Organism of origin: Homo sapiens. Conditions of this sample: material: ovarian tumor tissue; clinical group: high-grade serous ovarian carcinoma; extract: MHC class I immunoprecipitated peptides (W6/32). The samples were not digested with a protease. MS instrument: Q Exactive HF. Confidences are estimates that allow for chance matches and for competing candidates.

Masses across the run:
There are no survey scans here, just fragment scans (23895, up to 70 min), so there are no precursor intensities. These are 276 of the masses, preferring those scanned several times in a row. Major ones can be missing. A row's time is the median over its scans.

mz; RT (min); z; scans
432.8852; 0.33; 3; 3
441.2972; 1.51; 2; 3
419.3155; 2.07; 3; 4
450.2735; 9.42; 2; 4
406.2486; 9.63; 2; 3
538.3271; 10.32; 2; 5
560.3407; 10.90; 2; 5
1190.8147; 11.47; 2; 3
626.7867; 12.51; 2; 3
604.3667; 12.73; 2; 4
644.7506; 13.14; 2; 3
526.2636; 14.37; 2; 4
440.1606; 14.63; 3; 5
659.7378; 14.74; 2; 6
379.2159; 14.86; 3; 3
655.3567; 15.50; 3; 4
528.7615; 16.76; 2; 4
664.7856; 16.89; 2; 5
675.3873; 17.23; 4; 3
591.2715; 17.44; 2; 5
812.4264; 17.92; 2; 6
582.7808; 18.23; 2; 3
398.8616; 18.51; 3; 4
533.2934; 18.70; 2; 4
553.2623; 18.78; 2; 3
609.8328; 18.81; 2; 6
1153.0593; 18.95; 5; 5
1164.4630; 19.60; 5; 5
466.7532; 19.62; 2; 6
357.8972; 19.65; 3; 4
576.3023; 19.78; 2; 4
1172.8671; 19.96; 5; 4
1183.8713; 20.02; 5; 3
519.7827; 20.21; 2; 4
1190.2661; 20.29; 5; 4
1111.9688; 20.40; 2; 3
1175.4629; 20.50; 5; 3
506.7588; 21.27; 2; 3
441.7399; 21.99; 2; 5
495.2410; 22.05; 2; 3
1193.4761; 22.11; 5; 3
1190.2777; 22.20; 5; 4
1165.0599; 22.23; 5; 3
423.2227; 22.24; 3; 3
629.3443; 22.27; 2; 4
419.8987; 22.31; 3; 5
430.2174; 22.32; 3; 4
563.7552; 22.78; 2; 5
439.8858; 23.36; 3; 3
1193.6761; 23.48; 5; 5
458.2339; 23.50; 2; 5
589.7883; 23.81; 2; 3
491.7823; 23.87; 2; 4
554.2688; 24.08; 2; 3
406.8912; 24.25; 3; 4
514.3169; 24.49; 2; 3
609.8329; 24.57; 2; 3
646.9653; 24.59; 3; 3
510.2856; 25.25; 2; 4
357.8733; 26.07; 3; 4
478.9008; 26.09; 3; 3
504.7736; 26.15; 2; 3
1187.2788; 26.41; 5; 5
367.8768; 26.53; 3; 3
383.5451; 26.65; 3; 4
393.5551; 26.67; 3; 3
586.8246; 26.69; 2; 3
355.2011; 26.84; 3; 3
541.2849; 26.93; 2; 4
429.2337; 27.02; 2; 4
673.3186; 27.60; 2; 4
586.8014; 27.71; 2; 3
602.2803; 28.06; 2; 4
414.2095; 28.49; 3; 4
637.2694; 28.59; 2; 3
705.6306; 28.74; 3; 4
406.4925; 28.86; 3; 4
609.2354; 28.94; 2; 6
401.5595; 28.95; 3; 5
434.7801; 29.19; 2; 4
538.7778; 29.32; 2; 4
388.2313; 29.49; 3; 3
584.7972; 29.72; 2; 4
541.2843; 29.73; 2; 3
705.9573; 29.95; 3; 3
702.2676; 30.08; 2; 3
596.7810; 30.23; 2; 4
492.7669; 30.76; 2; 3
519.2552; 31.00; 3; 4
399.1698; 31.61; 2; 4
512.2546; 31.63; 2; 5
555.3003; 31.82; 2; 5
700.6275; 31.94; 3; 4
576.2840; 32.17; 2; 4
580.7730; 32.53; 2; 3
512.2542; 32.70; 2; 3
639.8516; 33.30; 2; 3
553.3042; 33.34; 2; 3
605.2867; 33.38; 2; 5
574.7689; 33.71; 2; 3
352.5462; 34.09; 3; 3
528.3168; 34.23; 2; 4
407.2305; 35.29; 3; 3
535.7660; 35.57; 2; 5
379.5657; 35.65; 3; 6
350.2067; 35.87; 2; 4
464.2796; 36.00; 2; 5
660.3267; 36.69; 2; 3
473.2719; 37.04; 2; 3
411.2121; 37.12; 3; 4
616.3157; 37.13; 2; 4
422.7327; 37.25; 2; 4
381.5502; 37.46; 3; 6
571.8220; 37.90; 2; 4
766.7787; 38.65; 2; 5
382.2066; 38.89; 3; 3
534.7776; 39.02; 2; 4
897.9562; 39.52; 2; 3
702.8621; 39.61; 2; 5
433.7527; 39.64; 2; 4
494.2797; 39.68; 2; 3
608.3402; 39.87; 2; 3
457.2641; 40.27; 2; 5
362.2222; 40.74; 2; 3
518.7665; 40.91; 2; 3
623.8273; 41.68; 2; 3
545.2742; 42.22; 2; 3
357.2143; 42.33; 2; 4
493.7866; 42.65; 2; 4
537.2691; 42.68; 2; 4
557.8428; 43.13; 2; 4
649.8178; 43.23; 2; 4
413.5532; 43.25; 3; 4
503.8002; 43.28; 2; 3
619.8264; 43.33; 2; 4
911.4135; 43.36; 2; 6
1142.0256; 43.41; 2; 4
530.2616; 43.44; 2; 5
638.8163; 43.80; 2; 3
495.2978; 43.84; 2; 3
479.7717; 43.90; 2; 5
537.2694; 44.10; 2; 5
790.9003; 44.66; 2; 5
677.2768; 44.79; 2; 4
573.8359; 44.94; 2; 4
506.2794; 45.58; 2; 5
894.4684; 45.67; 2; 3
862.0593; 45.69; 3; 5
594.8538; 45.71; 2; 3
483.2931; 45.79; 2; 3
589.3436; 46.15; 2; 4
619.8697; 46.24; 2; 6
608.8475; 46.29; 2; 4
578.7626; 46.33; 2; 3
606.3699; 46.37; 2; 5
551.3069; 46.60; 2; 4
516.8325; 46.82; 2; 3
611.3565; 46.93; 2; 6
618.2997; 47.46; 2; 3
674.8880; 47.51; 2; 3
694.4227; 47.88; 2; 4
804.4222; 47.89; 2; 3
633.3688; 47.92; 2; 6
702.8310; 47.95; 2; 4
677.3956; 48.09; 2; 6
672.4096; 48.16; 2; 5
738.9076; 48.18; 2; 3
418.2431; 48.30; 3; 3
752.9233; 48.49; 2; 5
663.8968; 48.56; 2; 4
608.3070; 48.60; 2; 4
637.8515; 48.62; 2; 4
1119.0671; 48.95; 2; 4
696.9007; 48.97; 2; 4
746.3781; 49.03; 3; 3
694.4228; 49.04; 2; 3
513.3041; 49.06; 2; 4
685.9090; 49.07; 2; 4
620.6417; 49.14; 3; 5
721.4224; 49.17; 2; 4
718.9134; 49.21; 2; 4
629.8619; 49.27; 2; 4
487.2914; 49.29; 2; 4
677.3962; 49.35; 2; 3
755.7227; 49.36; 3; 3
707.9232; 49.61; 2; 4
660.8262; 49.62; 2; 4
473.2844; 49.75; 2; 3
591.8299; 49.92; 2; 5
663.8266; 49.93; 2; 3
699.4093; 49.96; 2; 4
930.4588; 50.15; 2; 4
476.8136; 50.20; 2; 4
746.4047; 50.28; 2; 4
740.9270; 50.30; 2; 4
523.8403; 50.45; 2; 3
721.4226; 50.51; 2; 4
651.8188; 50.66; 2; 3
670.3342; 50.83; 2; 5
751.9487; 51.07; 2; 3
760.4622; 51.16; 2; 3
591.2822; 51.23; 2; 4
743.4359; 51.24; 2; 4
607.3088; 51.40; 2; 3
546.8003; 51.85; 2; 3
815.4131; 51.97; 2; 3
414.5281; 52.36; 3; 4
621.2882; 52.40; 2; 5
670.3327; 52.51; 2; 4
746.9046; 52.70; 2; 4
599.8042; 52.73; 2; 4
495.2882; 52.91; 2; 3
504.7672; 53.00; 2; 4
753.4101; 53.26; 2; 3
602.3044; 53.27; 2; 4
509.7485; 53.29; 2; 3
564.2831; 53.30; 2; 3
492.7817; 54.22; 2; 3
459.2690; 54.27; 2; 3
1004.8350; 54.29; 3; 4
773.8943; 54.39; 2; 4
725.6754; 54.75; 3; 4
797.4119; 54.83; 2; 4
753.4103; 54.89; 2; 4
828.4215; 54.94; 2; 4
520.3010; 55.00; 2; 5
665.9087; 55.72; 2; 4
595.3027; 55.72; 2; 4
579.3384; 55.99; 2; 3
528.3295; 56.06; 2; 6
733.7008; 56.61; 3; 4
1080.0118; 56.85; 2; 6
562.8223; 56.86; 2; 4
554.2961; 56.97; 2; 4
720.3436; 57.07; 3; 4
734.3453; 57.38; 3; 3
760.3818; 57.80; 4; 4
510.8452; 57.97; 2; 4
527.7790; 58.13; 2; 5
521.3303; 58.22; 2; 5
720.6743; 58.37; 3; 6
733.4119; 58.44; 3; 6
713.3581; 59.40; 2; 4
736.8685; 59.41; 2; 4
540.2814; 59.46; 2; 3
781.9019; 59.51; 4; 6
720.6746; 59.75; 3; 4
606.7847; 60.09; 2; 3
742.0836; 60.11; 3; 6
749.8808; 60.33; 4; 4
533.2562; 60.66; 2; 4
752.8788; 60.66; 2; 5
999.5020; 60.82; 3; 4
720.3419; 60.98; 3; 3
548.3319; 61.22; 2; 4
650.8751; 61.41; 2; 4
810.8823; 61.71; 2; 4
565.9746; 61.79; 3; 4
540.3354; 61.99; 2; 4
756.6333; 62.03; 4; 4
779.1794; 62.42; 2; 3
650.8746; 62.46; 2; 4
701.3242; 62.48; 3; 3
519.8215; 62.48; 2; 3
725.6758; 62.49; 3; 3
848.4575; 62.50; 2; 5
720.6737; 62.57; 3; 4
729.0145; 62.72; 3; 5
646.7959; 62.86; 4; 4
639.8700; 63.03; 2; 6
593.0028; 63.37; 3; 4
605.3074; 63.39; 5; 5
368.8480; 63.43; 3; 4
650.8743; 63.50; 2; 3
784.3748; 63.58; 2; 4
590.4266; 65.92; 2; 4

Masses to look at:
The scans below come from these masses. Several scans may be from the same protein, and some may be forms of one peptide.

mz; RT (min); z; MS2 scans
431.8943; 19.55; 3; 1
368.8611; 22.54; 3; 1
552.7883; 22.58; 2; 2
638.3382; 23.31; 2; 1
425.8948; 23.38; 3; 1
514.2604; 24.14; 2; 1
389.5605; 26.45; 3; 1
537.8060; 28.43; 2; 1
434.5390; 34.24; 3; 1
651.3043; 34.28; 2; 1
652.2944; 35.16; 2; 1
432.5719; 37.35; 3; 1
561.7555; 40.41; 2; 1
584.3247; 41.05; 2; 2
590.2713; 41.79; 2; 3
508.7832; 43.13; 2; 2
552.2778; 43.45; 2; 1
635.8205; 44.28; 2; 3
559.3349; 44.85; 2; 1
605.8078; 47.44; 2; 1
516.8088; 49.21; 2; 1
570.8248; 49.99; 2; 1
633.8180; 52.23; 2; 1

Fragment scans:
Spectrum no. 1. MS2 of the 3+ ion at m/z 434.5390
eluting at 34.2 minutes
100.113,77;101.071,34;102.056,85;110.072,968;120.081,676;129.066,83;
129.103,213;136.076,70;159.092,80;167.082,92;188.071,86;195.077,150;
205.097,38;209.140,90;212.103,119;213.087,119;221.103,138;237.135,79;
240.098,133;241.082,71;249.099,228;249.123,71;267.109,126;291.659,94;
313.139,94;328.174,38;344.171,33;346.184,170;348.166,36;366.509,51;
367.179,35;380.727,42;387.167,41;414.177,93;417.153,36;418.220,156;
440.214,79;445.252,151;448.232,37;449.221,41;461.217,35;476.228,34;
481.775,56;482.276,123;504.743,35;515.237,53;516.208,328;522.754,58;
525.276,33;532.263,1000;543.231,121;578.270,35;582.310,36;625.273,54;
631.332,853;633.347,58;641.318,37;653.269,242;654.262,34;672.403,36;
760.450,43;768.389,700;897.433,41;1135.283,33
Proposed sequence: QEFEHVNGRW
Confidence: 0.99
Protein: Chromodomain-helicase-DNA-binding protein 4 (CHD4, Q14839)
Marked peaks: y1 205.097 | y3 418.220 | y4 532.263 | y5 631.332 | y6 768.389 | y7 897.433 | y7^2 449.221 | y8^2 522.754 | y2-17 344.171 | y4-17 515.237 | y7-18^2 440.214 | y9-18^2 578.270 | b2-18 240.098 | b2-17 241.082 | b3-18 387.167 | b4-18 516.208 | b5-18 653.269 | a1 101.071 | int(HV-28) 209.140 | int(HV) 237.135 | int(EH-18) 249.099 | int(EH) 267.109 | int(NGR) 328.174 | int(FEH) 414.177 | immonium E 102.056 | immonium H 110.072 | immonium F 120.081 | immonium W 159.092

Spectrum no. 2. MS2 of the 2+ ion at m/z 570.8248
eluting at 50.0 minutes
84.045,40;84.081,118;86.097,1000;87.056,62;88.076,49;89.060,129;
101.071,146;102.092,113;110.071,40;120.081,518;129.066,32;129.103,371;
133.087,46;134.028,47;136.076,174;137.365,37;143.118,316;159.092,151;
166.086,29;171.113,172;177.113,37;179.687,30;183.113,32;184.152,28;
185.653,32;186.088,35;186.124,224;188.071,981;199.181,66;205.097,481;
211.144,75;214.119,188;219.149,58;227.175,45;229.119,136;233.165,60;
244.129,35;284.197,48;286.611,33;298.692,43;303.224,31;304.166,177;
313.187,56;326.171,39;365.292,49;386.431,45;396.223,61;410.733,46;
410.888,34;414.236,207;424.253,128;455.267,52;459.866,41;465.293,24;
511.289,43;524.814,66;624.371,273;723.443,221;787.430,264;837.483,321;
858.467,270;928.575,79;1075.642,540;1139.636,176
Proposed sequence: VAKDPIVNVW
Confidence: 0.99
Protein: Eukaryotic translation initiation factor 3 subunit I (EIF3I, Q13347)
Marked peaks: y1 205.097 | y2 304.166 | b2 171.113 | b4 414.236 | b5 511.289 | b6 624.371 | b7 723.443 | b8 837.483 | b4-18 396.223 | b8-17^2 410.733 | a2 143.118 | int(VNV) 313.187 | int(DPI) 326.171 | int(PIVN) 424.253 | immonium K-17 84.081 | immonium L/I 86.097 | immonium N 87.056 | immonium W 159.092

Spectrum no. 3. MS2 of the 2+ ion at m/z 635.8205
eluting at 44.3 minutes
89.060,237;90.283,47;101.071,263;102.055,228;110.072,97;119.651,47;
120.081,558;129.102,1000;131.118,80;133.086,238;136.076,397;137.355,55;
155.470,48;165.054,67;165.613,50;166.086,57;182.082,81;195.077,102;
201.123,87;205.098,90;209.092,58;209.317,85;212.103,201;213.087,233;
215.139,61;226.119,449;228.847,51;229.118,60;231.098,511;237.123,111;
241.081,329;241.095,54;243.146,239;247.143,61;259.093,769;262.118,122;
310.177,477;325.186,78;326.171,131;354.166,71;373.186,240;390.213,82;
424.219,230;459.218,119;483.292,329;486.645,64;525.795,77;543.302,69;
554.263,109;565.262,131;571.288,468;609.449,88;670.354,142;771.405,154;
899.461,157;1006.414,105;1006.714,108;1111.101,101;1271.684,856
Proposed sequence: EEIQTVFNKY
Confidence: 0.99
Protein: Deoxynucleotidyltransferase terminal-interacting protein 1 (DNTTIP1, Q9H147)
Marked peaks: y1 182.082 | y2 310.177 | y3 424.219 | y4 571.288 | y5 670.354 | y6 771.405 | y7 899.461 | b2 259.093 | y4-17 554.263 | b2-18 241.081 | b3-18 354.166 | a1 102.055 | a2 231.098 | int(TV) 201.123 | int(NK) 243.146 | int(VF) 247.143 | int(FN) 262.118 | int(FNK) 390.213 | immonium Q 101.071 | immonium F 120.081 | immonium Y 136.076

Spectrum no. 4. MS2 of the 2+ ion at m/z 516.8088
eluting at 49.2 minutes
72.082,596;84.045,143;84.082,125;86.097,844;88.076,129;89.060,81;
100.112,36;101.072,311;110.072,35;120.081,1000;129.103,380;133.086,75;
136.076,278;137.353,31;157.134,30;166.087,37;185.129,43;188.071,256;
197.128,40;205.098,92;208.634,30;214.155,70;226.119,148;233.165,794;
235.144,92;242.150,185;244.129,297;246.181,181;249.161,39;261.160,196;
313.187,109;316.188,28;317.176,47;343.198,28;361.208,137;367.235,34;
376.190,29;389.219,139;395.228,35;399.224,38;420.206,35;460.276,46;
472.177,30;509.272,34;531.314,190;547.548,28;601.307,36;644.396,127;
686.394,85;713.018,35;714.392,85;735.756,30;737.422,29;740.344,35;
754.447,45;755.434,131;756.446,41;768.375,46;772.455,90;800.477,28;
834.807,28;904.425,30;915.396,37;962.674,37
Proposed sequence: FLQLAVDKV
Confidence: 0.99
Protein: MMS19 nucleotide excision repair protein homolog (MMS19, Q96T76)
Marked peaks: y2 246.181 | y3 361.208 | y4 460.276 | y5 531.314 | y6 644.396 | y7 772.455 | b2 261.160 | b3 389.219 | y3-18 343.198 | y7-18 754.447 | y7-17 755.434 | a2 233.165 | int(LA-28) 157.134 | int(LA) 185.129 | int(LQ-28) 214.155 | int(LQ) 242.150 | int(DK) 244.129 | int(QLA) 313.187 | int(LAVD) 399.224 | immonium V 72.082 | immonium Q-17 84.045 | immonium K-17 84.082 | immonium L/I 86.097 | immonium Q 101.072 | immonium F 120.081

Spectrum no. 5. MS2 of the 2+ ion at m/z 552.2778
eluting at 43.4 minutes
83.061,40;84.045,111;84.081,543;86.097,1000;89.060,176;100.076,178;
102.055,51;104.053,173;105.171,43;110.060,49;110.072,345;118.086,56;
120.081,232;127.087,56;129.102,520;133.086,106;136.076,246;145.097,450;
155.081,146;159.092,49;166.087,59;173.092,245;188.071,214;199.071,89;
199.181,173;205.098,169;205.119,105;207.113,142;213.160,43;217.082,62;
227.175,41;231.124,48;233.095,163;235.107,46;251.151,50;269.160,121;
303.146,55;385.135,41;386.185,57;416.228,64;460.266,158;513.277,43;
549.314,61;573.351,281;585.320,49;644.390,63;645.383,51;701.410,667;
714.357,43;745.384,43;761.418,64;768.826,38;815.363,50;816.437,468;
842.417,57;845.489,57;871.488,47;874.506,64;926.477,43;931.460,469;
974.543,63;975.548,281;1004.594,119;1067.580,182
Proposed sequence: ATDDGAIRVW
Confidence: 0.99
Protein: Regulatory-associated protein of mTOR (RPTOR, Q8N122)
Marked peaks: y1 205.098 | y3 460.266 | y4 573.351 | y5 644.390 | y6 701.410 | y7 816.437 | y8 931.460 | b2 173.092 | b2-18 155.081 | b4-18 385.135 | a2 145.097 | int(TD-18) 199.071 | int(TD) 217.082 | immonium L/I 86.097 | immonium W 159.092

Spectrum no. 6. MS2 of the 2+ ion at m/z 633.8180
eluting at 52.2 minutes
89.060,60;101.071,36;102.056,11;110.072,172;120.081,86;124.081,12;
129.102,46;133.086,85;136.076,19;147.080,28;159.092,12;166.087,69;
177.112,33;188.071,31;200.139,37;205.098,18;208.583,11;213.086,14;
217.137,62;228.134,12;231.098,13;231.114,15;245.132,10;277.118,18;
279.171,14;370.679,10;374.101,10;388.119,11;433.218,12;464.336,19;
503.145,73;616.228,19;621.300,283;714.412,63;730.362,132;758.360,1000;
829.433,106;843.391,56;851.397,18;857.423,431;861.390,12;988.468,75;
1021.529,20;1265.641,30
Proposed sequence: RTFTDHVMLF
Confidence: 0.99
Protein: Probable ATP-dependent RNA helicase DDX27 (DDX27, Q96GQ7)
Marked peaks: y1 166.087 | y2 279.171 | b5 621.300 | b6 758.360 | b7 857.423 | b8 988.468 | b6-18^2 370.679 | a6 730.362 | a7 829.433 | int(ML-28) 217.137 | int(VM) 231.114 | int(ML) 245.132 | immonium H 110.072 | immonium F 120.081

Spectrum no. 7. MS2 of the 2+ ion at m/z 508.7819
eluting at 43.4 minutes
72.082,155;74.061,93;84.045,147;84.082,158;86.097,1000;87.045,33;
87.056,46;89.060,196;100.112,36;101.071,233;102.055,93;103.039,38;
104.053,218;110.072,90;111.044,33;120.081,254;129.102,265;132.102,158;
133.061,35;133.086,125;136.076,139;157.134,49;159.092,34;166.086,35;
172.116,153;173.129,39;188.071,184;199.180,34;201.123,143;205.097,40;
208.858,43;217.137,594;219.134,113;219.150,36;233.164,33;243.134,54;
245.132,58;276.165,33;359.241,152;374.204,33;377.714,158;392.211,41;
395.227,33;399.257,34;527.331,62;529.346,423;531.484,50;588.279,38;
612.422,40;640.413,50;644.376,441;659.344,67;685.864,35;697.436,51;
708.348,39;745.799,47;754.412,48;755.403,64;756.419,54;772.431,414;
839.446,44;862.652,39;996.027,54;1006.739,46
Proposed sequence: MLQDGIARL
Confidence: 0.99
Protein: Ribosomal oxygenase 1 (RIOX1, Q9H6W3)
Marked peaks: y1 132.102 | y3 359.241 | y5 529.346 | y6 644.376 | y7 772.431 | b2 245.132 | y7-17 755.403 | y7-18^2 377.714 | a2 217.137 | immonium Q-17 84.045 | immonium L/I 86.097 | immonium Q 101.071 | immonium M 104.053

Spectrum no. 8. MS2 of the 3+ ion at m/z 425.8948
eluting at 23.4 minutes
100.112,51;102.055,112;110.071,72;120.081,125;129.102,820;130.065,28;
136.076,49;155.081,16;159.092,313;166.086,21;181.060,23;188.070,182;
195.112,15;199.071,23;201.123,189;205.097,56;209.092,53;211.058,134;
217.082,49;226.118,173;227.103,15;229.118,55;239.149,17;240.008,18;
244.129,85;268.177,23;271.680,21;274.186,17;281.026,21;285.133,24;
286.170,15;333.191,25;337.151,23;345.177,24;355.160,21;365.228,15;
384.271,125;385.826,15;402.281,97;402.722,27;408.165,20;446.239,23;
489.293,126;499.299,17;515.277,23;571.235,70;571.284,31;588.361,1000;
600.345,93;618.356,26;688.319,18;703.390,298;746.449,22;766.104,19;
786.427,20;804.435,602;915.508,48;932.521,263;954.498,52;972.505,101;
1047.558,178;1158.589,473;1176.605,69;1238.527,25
Proposed sequence: VEDKTDVRKW
Confidence: 0.99
Protein: Stonin-2 (STON2, Q8WXE9)
Marked peaks: y1 205.097 | y2 333.191 | y3 489.293 | y4 588.361 | y5 703.390 | y6 804.435 | y6^2 402.722 | y8 1047.558 | y9 1176.605 | b2 229.118 | b6 688.319 | y4-17^2 286.170 | y6-18 786.427 | y7-17 915.508 | y8-18^2 515.277 | y9-18 1158.589 | a2 201.123 | int(TD-18) 199.071 | int(TD) 217.082 | int(DK) 244.129 | int(DKT) 345.177 | int(VRK) 384.271 | int(DVRK) 499.299 | immonium E 102.055 | immonium W 159.092

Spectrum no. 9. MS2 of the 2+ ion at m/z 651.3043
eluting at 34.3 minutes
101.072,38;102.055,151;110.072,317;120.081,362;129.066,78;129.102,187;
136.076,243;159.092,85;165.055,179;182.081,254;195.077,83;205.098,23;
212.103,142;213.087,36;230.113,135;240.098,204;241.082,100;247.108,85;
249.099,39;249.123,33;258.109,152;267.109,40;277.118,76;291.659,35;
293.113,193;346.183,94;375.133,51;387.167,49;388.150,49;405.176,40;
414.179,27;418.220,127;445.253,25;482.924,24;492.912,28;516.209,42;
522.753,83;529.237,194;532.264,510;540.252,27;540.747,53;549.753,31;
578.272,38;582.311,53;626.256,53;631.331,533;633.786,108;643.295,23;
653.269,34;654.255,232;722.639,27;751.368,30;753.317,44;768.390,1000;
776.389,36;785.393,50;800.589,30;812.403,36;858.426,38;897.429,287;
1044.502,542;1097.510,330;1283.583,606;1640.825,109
Same neutral mass as scan 1, in a different charge state and at about the same time. The peaks in common include scan 1's y1, y3, y4, y5, y6, y7 and y8^2.
Proposed sequence: QEFEHVNGRW
Confidence: 0.99
Protein: Chromodomain-helicase-DNA-binding protein 4 (CHD4, Q14839)
Marked peaks: y1 205.098 | y3 418.220 | y4 532.264 | y5 631.331 | y6 768.390 | y7 897.429 | y8 1044.502 | y8^2 522.753 | b2 258.109 | b3 405.176 | b9 1097.510 | y6-17 751.368 | y9-18^2 578.272 | b2-18 240.098 | b2-17 241.082 | b3-18 387.167 | b3-17 388.150 | b4-18 516.209 | b5-18 653.269 | b5-17 654.255 | b6-17 753.317 | b9-18^2 540.252 | b9-17^2 540.747 | a1 101.072 | a2 230.113 | int(EH-18) 249.099 | int(EF-28) 249.123 | int(EH) 267.109 | int(EF) 277.118 | int(FEH) 414.179 | immonium E 102.055 | immonium H 110.072 | immonium F 120.081 | immonium W 159.092

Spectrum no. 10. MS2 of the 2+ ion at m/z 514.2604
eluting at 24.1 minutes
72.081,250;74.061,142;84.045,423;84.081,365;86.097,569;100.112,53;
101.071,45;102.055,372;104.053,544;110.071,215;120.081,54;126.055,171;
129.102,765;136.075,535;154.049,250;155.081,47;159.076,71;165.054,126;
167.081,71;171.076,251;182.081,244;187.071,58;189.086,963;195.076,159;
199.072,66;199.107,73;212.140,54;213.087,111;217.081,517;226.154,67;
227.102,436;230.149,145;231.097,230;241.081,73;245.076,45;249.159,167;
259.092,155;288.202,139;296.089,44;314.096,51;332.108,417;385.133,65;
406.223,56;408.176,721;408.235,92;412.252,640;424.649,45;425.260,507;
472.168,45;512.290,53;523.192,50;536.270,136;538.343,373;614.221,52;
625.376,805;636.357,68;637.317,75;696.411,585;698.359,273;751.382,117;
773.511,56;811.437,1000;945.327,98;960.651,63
Proposed sequence: SEDASIHRL
Confidence: 0.99
Protein: Pre-mRNA-splicing factor ATP-dependent RNA helicase PRP16 (DHX38, Q92620)
Marked peaks: y2 288.202 | y3 425.260 | y4 538.343 | y5 625.376 | y6 696.411 | y7 811.437 | y7^2 406.223 | b2 217.081 | b3 332.108 | y3-17 408.235 | b2-18 199.072 | b3-18 314.096 | b4-18 385.133 | b5-18 472.168 | a2 189.086 | int(AS) 159.076 | int(DA) 187.071 | int(ED) 245.076 | immonium E-18 84.045 | immonium L/I 86.097 | immonium E 102.055 | immonium H 110.071

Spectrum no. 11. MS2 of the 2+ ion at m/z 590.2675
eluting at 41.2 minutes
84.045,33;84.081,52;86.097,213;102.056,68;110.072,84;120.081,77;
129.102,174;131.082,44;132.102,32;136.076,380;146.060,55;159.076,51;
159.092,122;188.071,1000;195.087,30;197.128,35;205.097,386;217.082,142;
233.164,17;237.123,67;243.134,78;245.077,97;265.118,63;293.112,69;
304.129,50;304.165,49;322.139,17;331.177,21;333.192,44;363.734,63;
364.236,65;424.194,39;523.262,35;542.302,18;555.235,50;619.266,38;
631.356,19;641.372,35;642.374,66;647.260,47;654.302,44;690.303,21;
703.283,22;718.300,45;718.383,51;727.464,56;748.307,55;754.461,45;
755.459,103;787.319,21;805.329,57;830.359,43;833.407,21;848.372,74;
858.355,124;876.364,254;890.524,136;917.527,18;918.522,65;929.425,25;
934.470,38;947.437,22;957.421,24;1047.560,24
Proposed sequence: GTYMGHTGAVW
Confidence: 0.99
Protein: Eukaryotic translation initiation factor 3 subunit I (EIF3I, Q13347)
Marked peaks: y1 205.097 | y2 304.165 | b2 159.076 | b3 322.139 | b6 647.260 | b7 748.307 | b8 805.329 | b9 876.364 | b3-18 304.129 | b8-18 787.319 | b9-18 858.355 | b10-18 957.421 | a2 131.082 | a6 619.266 | a9 848.372 | immonium H 110.072 | immonium Y 136.076 | immonium W 159.092

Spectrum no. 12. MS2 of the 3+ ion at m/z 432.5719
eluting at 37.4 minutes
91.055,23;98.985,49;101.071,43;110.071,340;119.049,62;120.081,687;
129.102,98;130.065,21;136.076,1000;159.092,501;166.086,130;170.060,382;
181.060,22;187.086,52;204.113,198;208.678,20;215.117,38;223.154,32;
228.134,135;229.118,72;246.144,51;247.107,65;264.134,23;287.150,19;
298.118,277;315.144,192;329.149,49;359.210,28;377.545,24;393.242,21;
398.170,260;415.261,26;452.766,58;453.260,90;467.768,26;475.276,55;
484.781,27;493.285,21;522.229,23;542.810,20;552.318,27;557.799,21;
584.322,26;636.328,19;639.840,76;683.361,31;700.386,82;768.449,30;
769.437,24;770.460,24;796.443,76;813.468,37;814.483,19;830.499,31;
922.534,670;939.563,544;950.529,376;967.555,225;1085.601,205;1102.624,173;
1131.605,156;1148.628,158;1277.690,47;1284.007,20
Proposed sequence: unidentified

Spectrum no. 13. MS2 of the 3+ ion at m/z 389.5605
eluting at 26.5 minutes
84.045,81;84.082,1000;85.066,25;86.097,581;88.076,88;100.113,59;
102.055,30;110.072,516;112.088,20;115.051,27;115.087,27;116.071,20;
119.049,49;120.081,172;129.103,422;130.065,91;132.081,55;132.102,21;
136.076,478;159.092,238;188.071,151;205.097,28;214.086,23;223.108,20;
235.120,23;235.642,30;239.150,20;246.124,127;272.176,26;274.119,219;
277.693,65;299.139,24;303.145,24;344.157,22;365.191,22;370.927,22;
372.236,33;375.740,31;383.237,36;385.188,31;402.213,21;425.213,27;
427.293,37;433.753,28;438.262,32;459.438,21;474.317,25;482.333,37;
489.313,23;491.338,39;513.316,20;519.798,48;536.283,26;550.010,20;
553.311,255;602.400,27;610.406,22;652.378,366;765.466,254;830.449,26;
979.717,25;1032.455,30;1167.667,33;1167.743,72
Proposed sequence: KSWIVKRSY
Confidence: 0.99
Protein: Rho GTPase-activating protein 32 (ARHGAP32, A7KAX9)
Marked peaks: y3 425.213 | y4 553.311 | y5 652.378 | y6 765.466 | y6^2 383.237 | y8^2 519.798 | b3 402.213 | y4-17 536.283 | b3-17 385.188 | int(KRS) 372.236 | immonium K-17 84.082 | immonium L/I 86.097 | immonium R-17 112.088 | immonium Y 136.076 | immonium W 159.092

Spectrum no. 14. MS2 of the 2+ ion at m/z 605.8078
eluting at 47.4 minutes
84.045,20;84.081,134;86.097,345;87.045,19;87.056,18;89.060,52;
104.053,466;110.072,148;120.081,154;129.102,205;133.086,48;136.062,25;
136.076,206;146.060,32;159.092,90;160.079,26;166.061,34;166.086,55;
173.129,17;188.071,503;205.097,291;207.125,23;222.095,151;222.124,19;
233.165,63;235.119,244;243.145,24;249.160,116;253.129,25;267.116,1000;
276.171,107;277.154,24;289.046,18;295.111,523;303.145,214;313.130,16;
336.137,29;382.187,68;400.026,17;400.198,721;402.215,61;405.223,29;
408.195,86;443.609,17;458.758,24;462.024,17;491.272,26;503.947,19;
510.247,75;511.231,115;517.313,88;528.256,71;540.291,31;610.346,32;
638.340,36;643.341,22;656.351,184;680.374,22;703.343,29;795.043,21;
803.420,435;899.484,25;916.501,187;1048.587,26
Proposed sequence: MYIFKQPHF
Confidence: 0.99
Protein: Phytanoyl-CoA dioxygenase domain-containing protein 1 (PHYHD1, Q5SRE7)
Marked peaks: y1 166.086 | y2 303.145 | y3 400.198 | y4 528.256 | y5 656.351 | y6 803.420 | y6^2 402.215 | y7 916.501 | y7^2 458.758 | y8^2 540.291 | b2 295.111 | b3 408.195 | y3-18 382.187 | y4-18 510.247 | y4-17 511.231 | y7-17 899.484 | a2 267.116 | int(PH-28) 207.125 | int(PH) 235.119 | int(YI-28) 249.160 | int(FK) 276.171 | int(YI) 277.154 | int(KQPH) 491.272 | int(IFKQ) 517.313 | immonium Q-17 84.045 | immonium K-17 84.081 | immonium L/I 86.097 | immonium M 104.053 | immonium H 110.072 | immonium F 120.081 | immonium Y 136.076

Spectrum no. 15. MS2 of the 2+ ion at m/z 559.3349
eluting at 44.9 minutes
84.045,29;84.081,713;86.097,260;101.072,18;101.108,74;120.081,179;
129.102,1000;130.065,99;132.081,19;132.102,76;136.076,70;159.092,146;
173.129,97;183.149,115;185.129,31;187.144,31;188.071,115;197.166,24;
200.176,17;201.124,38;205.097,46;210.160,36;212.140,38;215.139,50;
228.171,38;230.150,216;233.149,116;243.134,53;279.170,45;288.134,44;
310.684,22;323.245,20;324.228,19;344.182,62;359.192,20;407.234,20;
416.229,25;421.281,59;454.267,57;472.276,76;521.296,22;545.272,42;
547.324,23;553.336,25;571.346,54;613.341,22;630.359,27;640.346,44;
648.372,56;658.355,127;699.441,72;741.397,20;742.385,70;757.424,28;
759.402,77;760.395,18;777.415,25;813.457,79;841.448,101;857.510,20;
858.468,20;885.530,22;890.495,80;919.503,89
Proposed sequence: KVLETKWTL
Confidence: 0.99
Protein: Keratin, type II cytoskeletal 6A (KRT6A, P02538) (or a close relative), a common contaminant
Marked peaks: y1 132.102 | y2 233.149 | y4 547.324 | y5 648.372 | y6 777.415 | y7 890.495 | b2 228.171 | b5 571.346 | b6 699.441 | y2-18 215.139 | y5-18 630.359 | y6-18 759.402 | y6-17 760.395 | b2-18 210.160 | b3-18 323.245 | b3-17 324.228 | b5-18 553.336 | a1 101.108 | a2 200.176 | int(LET) 344.182 | int(ETK) 359.192 | int(TKW) 416.229 | int(LETK) 472.276 | int(ETKW) 545.272 | immonium E-18 84.045 | immonium K-17 84.081 | immonium L/I 86.097 | immonium W 159.092

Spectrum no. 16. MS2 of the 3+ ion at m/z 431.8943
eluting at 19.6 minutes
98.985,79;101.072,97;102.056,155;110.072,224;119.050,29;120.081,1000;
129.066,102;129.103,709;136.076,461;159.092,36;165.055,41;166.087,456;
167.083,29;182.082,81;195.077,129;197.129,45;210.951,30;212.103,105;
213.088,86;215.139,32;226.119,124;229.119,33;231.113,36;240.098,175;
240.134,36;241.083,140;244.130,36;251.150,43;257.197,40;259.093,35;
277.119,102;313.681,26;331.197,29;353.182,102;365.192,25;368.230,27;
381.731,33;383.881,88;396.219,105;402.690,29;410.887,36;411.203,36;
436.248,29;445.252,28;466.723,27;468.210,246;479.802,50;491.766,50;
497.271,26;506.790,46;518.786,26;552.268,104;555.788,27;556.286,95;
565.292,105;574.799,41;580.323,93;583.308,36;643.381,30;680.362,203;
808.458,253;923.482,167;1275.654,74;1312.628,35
Proposed sequence: QELDKKKEEF
Confidence: 0.99
Protein: Protein ERGIC-53 (LMAN1, P49257)
Marked peaks: y1 166.087 | y4 552.268 | y5 680.362 | y6 808.458 | y7 923.482 | y8^2 518.786 | y9^2 583.308 | y2-18 277.119 | y6-17^2 396.219 | y9-17^2 574.799 | b2-18 240.098 | b2-17 241.083 | b3-18 353.182 | b4-18 468.210 | b8-17^2 491.766 | b9-17^2 556.286 | a1 101.072 | int(LD) 229.119 | int(DK) 244.130 | int(KK) 257.197 | int(EE) 259.093 | immonium E 102.056 | immonium F 120.081

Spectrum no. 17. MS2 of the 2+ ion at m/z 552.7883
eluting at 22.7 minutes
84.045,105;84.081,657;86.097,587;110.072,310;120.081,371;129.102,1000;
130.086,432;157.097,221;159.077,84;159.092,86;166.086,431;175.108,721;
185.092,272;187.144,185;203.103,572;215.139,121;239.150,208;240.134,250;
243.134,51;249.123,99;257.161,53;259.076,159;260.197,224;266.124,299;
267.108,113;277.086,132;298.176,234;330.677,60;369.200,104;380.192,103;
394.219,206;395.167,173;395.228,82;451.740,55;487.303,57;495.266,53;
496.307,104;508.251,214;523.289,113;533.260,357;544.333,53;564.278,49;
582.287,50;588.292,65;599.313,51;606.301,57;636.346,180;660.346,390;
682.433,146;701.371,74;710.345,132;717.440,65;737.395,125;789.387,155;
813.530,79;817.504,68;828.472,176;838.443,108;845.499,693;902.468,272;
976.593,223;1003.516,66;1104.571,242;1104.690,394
Proposed sequence: TTLEHQKTF
Confidence: 0.99
Protein: Eukaryotic translation initiation factor 3 subunit I (EIF3I, Q13347)
Marked peaks: y1 166.086 | y3 395.228 | y4 523.289 | y5 660.346 | y5^2 330.677 | y6 789.387 | y7 902.468 | y7^2 451.740 | y8 1003.516 | b2 203.103 | b5 582.287 | b6 710.345 | b7 838.443 | y2-18 249.123 | b2-18 185.092 | b3-18 298.176 | b5-18 564.278 | a2 175.108 | prec 1104.571 | int(LEH) 380.192 | int(HQK) 394.219 | int(EHQ) 395.167 | int(HQKT) 495.266 | int(LEHQ) 508.251 | immonium E-18 84.045 | immonium K-17 84.081 | immonium L/I 86.097 | immonium H 110.072 | immonium F 120.081

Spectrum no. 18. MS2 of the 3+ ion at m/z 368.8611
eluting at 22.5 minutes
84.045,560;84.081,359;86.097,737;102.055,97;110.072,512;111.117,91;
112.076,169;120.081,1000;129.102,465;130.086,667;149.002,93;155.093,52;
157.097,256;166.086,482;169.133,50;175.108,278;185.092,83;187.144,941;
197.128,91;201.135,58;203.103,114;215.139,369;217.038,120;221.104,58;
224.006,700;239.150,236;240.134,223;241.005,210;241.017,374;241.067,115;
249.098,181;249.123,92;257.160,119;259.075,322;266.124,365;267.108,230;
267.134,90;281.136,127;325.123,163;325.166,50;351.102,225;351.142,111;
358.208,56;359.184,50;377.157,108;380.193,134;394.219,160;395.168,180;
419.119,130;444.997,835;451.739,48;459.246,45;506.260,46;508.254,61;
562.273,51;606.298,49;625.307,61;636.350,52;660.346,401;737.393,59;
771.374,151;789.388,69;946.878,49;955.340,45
The same neutral mass as scan 17, in a different charge state and at about the same time. Shared peaks include that scan's b2, y1, y5, y6 and y7^2.
Proposed sequence: TTLEHQKTF
Confidence: 0.99
Protein: Eukaryotic translation initiation factor 3 subunit I (EIF3I, Q13347)
Marked peaks: y1 166.086 | y2 267.134 | y5 660.346 | y6 789.388 | y7^2 451.739 | b2 203.103 | y2-18 249.123 | y4-17 506.260 | y6-18 771.374 | b2-18 185.092 | a2 175.108 | int(QKT) 358.208 | int(EHQ-18) 377.157 | int(LEH) 380.193 | int(HQK) 394.219 | int(EHQ) 395.168 | int(LEHQ) 508.254 | immonium E-18 84.045 | immonium K-17 84.081 | immonium L/I 86.097 | immonium E 102.055 | immonium H 110.072 | immonium F 120.081

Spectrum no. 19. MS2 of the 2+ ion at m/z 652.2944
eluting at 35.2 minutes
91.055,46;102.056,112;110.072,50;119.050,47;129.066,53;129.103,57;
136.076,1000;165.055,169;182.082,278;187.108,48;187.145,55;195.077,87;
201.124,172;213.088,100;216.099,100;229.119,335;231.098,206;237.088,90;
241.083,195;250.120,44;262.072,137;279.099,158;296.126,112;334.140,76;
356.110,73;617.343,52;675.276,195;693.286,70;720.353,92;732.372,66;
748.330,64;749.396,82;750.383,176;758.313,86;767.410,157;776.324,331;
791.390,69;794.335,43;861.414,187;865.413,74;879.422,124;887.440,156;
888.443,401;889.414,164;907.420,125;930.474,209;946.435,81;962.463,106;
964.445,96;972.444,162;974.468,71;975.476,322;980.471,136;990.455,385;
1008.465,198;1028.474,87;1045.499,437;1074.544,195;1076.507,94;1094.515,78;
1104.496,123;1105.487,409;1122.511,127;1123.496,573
Proposed sequence: EEDYRTLTNY
Confidence: 0.99
Protein: Chromodomain-helicase-DNA-binding protein 4 (CHD4, Q14839)
Marked peaks: y1 182.082 | y2 296.126 | y6 767.410 | y7 930.474 | y8 1045.499 | b5 693.286 | b6 794.335 | b7 907.420 | b8 1008.465 | b9 1122.511 | y2-17 279.099 | y6-18 749.396 | y6-17 750.383 | y8-17 1028.474 | b2-18 241.083 | b3-18 356.110 | b5-18 675.276 | b6-18 776.324 | b7-18 889.414 | b8-18 990.455 | b9-18 1104.496 | b9-17 1105.487 | a1 102.056 | a2 231.098 | a7 879.422 | a8 980.471 | a9 1094.515 | int(TN) 216.099 | immonium Y 136.076

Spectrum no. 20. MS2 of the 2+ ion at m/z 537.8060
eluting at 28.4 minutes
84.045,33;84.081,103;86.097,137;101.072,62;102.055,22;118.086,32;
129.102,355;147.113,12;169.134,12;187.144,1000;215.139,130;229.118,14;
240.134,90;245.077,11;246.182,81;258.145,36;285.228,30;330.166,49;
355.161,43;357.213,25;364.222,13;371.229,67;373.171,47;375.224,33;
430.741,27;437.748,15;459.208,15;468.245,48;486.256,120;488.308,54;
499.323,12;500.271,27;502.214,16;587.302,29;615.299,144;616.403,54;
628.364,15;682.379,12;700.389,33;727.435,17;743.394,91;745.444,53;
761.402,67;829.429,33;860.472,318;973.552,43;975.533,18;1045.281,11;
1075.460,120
Proposed sequence: TLDEKIEKV
Confidence: 0.99
Protein: Probable ATP-dependent RNA helicase DDX27 (DDX27, Q96GQ7)
Marked peaks: y1 118.086 | y2 246.182 | y3 375.224 | y4 488.308 | y5 616.403 | y6 745.444 | y7 860.472 | y7^2 430.741 | y8 973.552 | b2 215.139 | b3 330.166 | b4 459.208 | b5 587.302 | b6 700.389 | b7 829.429 | y3-18 357.213 | y6-18 727.435 | y6-18^2 364.222 | b6-18 682.379 | a2 187.144 | int(LD) 229.118 | int(EK-18) 240.134 | int(DE) 245.077 | int(EK) 258.145 | int(DEK-18) 355.161 | int(EKI) 371.229 | int(DEK) 373.171 | int(LDEK) 486.256 | int(KIEK) 499.323 | int(EKIE) 500.271 | immonium E-18 84.045 | immonium K-17 84.081 | immonium L/I 86.097 | immonium E 102.055

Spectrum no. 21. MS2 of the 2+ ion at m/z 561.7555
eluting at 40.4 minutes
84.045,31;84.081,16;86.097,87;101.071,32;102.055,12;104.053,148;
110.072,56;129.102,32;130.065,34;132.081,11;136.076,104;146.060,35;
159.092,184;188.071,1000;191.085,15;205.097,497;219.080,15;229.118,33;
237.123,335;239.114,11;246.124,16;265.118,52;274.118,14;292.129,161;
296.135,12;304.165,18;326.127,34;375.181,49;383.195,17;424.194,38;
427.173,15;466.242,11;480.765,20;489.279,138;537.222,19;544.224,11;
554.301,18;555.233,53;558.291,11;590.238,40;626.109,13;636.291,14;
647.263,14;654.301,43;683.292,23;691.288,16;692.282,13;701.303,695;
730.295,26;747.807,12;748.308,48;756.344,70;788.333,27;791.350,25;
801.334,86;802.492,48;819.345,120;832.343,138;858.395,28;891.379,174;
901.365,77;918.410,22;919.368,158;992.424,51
Relative to scan 11, this peptide measures about 57.02 Da lighter. Recurring here: that scan's y1 and y2. Moved by the same mass: scan 11's b3 to 265.118 (b2 here), b6 to 590.238 (b5 here), b7 to 691.288 (b6 here), b8 to 748.308 (b7 here), b9 to 819.345 (b8 here).
Proposed sequence: TYMGHTGAVW
Confidence: 0.99
Protein: Eukaryotic translation initiation factor 3 subunit I (EIF3I, Q13347)
Marked peaks: y1 205.097 | y2 304.165 | y8 858.395 | b2 265.118 | b5 590.238 | b6 691.288 | b7 748.308 | b8 819.345 | b9 918.410 | b7-18 730.295 | b8-18 801.334 | a2 237.123 | a8 791.350 | int(GHT) 296.135 | int(MGH) 326.127 | int(MGHT) 427.173 | immonium M 104.053 | immonium H 110.072 | immonium Y 136.076 | immonium W 159.092
Probably co-isolated: MSRGPGDMSW, 2+, precursor 562.24. Ions: b2 219.080 | y2 292.129 | b3 375.181 | b7 701.303 | b8 832.343 | y9 992.424

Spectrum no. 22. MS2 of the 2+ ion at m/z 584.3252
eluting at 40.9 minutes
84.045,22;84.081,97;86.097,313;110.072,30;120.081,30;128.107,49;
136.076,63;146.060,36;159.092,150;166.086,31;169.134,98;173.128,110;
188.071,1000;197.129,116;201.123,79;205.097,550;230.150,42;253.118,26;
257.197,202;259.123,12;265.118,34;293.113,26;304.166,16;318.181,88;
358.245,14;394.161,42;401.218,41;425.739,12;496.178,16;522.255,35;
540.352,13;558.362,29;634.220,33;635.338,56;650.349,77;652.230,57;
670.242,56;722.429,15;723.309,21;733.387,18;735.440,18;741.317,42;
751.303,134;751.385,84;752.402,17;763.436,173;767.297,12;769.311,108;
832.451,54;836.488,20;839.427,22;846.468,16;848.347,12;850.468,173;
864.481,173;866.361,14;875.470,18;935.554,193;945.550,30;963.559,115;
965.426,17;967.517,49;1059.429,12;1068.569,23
Proposed sequence: VTKKTYEIW
Confidence: 0.95
Protein: Chromodomain-helicase-DNA-binding protein 4 (CHD4, Q14839)
Marked peaks: y1 205.097 | y2 318.181 | y6 839.427 | y7 967.517 | y8 1068.569 | b2 201.123 | b5 558.362 | b7 850.468 | b7^2 425.739 | b8 963.559 | b5-18 540.352 | b7-18 832.451 | b8-18 945.550 | a2 173.128 | a8 935.554 | int(TKK) 358.245 | int(TYE) 394.161 | int(KTYE) 522.255 | immonium E-18 84.045 | immonium K-17 84.081 | immonium L/I 86.097 | immonium Y 136.076 | immonium W 159.092
Probably co-isolated: GEHGDSSVPVW, 2+, precursor 585.27. Ions: y2 304.166 | y3 401.218 | b5 496.178 | b7 670.242 | b8 769.311 | b9 866.361 | b10 965.426

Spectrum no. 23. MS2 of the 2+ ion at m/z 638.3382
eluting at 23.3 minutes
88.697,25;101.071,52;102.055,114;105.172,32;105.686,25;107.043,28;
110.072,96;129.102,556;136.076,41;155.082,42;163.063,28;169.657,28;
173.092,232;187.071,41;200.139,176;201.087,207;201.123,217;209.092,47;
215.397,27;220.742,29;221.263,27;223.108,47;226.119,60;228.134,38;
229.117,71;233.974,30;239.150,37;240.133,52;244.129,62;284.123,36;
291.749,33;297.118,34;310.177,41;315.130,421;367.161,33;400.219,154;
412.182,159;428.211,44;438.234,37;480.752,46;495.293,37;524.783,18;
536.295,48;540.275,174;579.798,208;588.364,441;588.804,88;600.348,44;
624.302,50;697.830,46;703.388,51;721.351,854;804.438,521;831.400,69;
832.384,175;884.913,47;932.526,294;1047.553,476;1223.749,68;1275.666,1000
The same neutral mass as scan 8, at another charge and at about the same time. Shared peaks include scan 8's b2, y4, y5, y6 and y8.
Proposed sequence: VEDKTDVRKW
Confidence: 0.99
Protein: Stonin-2 (STON2, Q8WXE9)
Marked peaks: y4 588.364 | y5 703.388 | y6 804.438 | y7 932.526 | y8 1047.553 | y9^2 588.804 | b2 229.117 | b9^2 536.295 | y9-18^2 579.798 | a2 201.123 | prec 1275.666 | immonium E 102.055
Probably co-isolated: AENIQPGEQKY, 2+, precursor 638.81. Ions: b2 201.087 | y2 310.177 | b3 315.130 | b4 428.211 | y3 438.234 | y5 624.302 | y6 721.351

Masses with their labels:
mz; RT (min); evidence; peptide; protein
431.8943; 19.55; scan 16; QELDKKKEEF; LMAN1
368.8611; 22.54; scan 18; TTLEHQKTF; EIF3I
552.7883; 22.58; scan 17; TTLEHQKTF; EIF3I
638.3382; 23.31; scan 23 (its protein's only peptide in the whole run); VEDKTDVRKW; STON2 (rests on one peptide)
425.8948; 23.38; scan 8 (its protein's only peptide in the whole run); VEDKTDVRKW; STON2 (rests on one peptide)
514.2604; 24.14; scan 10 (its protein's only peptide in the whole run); SEDASIHRL; DHX38 (rests on one peptide)
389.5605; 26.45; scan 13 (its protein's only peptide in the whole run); KSWIVKRSY; ARHGAP32 (rests on one peptide)
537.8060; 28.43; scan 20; TLDEKIEKV; DDX27
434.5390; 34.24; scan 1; QEFEHVNGRW; CHD4
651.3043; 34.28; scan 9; QEFEHVNGRW; CHD4
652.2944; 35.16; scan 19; EEDYRTLTNY; CHD4
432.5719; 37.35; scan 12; unknown; -
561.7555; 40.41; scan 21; TYMGHTGAVW; EIF3I
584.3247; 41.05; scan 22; VTKKTYEIW; CHD4
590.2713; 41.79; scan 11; GTYMGHTGAVW; EIF3I
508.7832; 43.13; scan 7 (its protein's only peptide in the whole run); MLQDGIARL; RIOX1 (rests on one peptide)
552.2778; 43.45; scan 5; ATDDGAIRVW; RPTOR
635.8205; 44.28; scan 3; EEIQTVFNKY; DNTTIP1
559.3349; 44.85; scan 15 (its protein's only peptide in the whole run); KVLETKWTL; KRT6A (or a close relative), a contaminant (rests on one peptide)
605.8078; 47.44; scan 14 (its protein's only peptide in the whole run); MYIFKQPHF; PHYHD1 (rests on one peptide)
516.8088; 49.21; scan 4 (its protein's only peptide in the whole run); FLQLAVDKV; MMS19 (rests on one peptide)
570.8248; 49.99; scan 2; VAKDPIVNVW; EIF3I
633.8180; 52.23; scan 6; RTFTDHVMLF; DDX27

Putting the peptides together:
- Scans 1, 9, 19 and 22: 3 peptides of Chromodomain-helicase-DNA-binding protein 4 (CHD4, Q14839). These scans cover residues 169-178, 1507-1516 and 1721-1729 of its 1912 residues.
- Scans 2, 11, 17, 18 and 21: 4 peptides of Eukaryotic translation initiation factor 3 subunit I (EIF3I, Q13347). These scans cover residues 28-37, 46-56 and 218-226 of its 325 residues.
- Scans 6 and 20: 2 peptides of Probable ATP-dependent RNA helicase DDX27 (DDX27, Q96GQ7). These scans cover residues 85-93 and 429-438 of its 765 residues.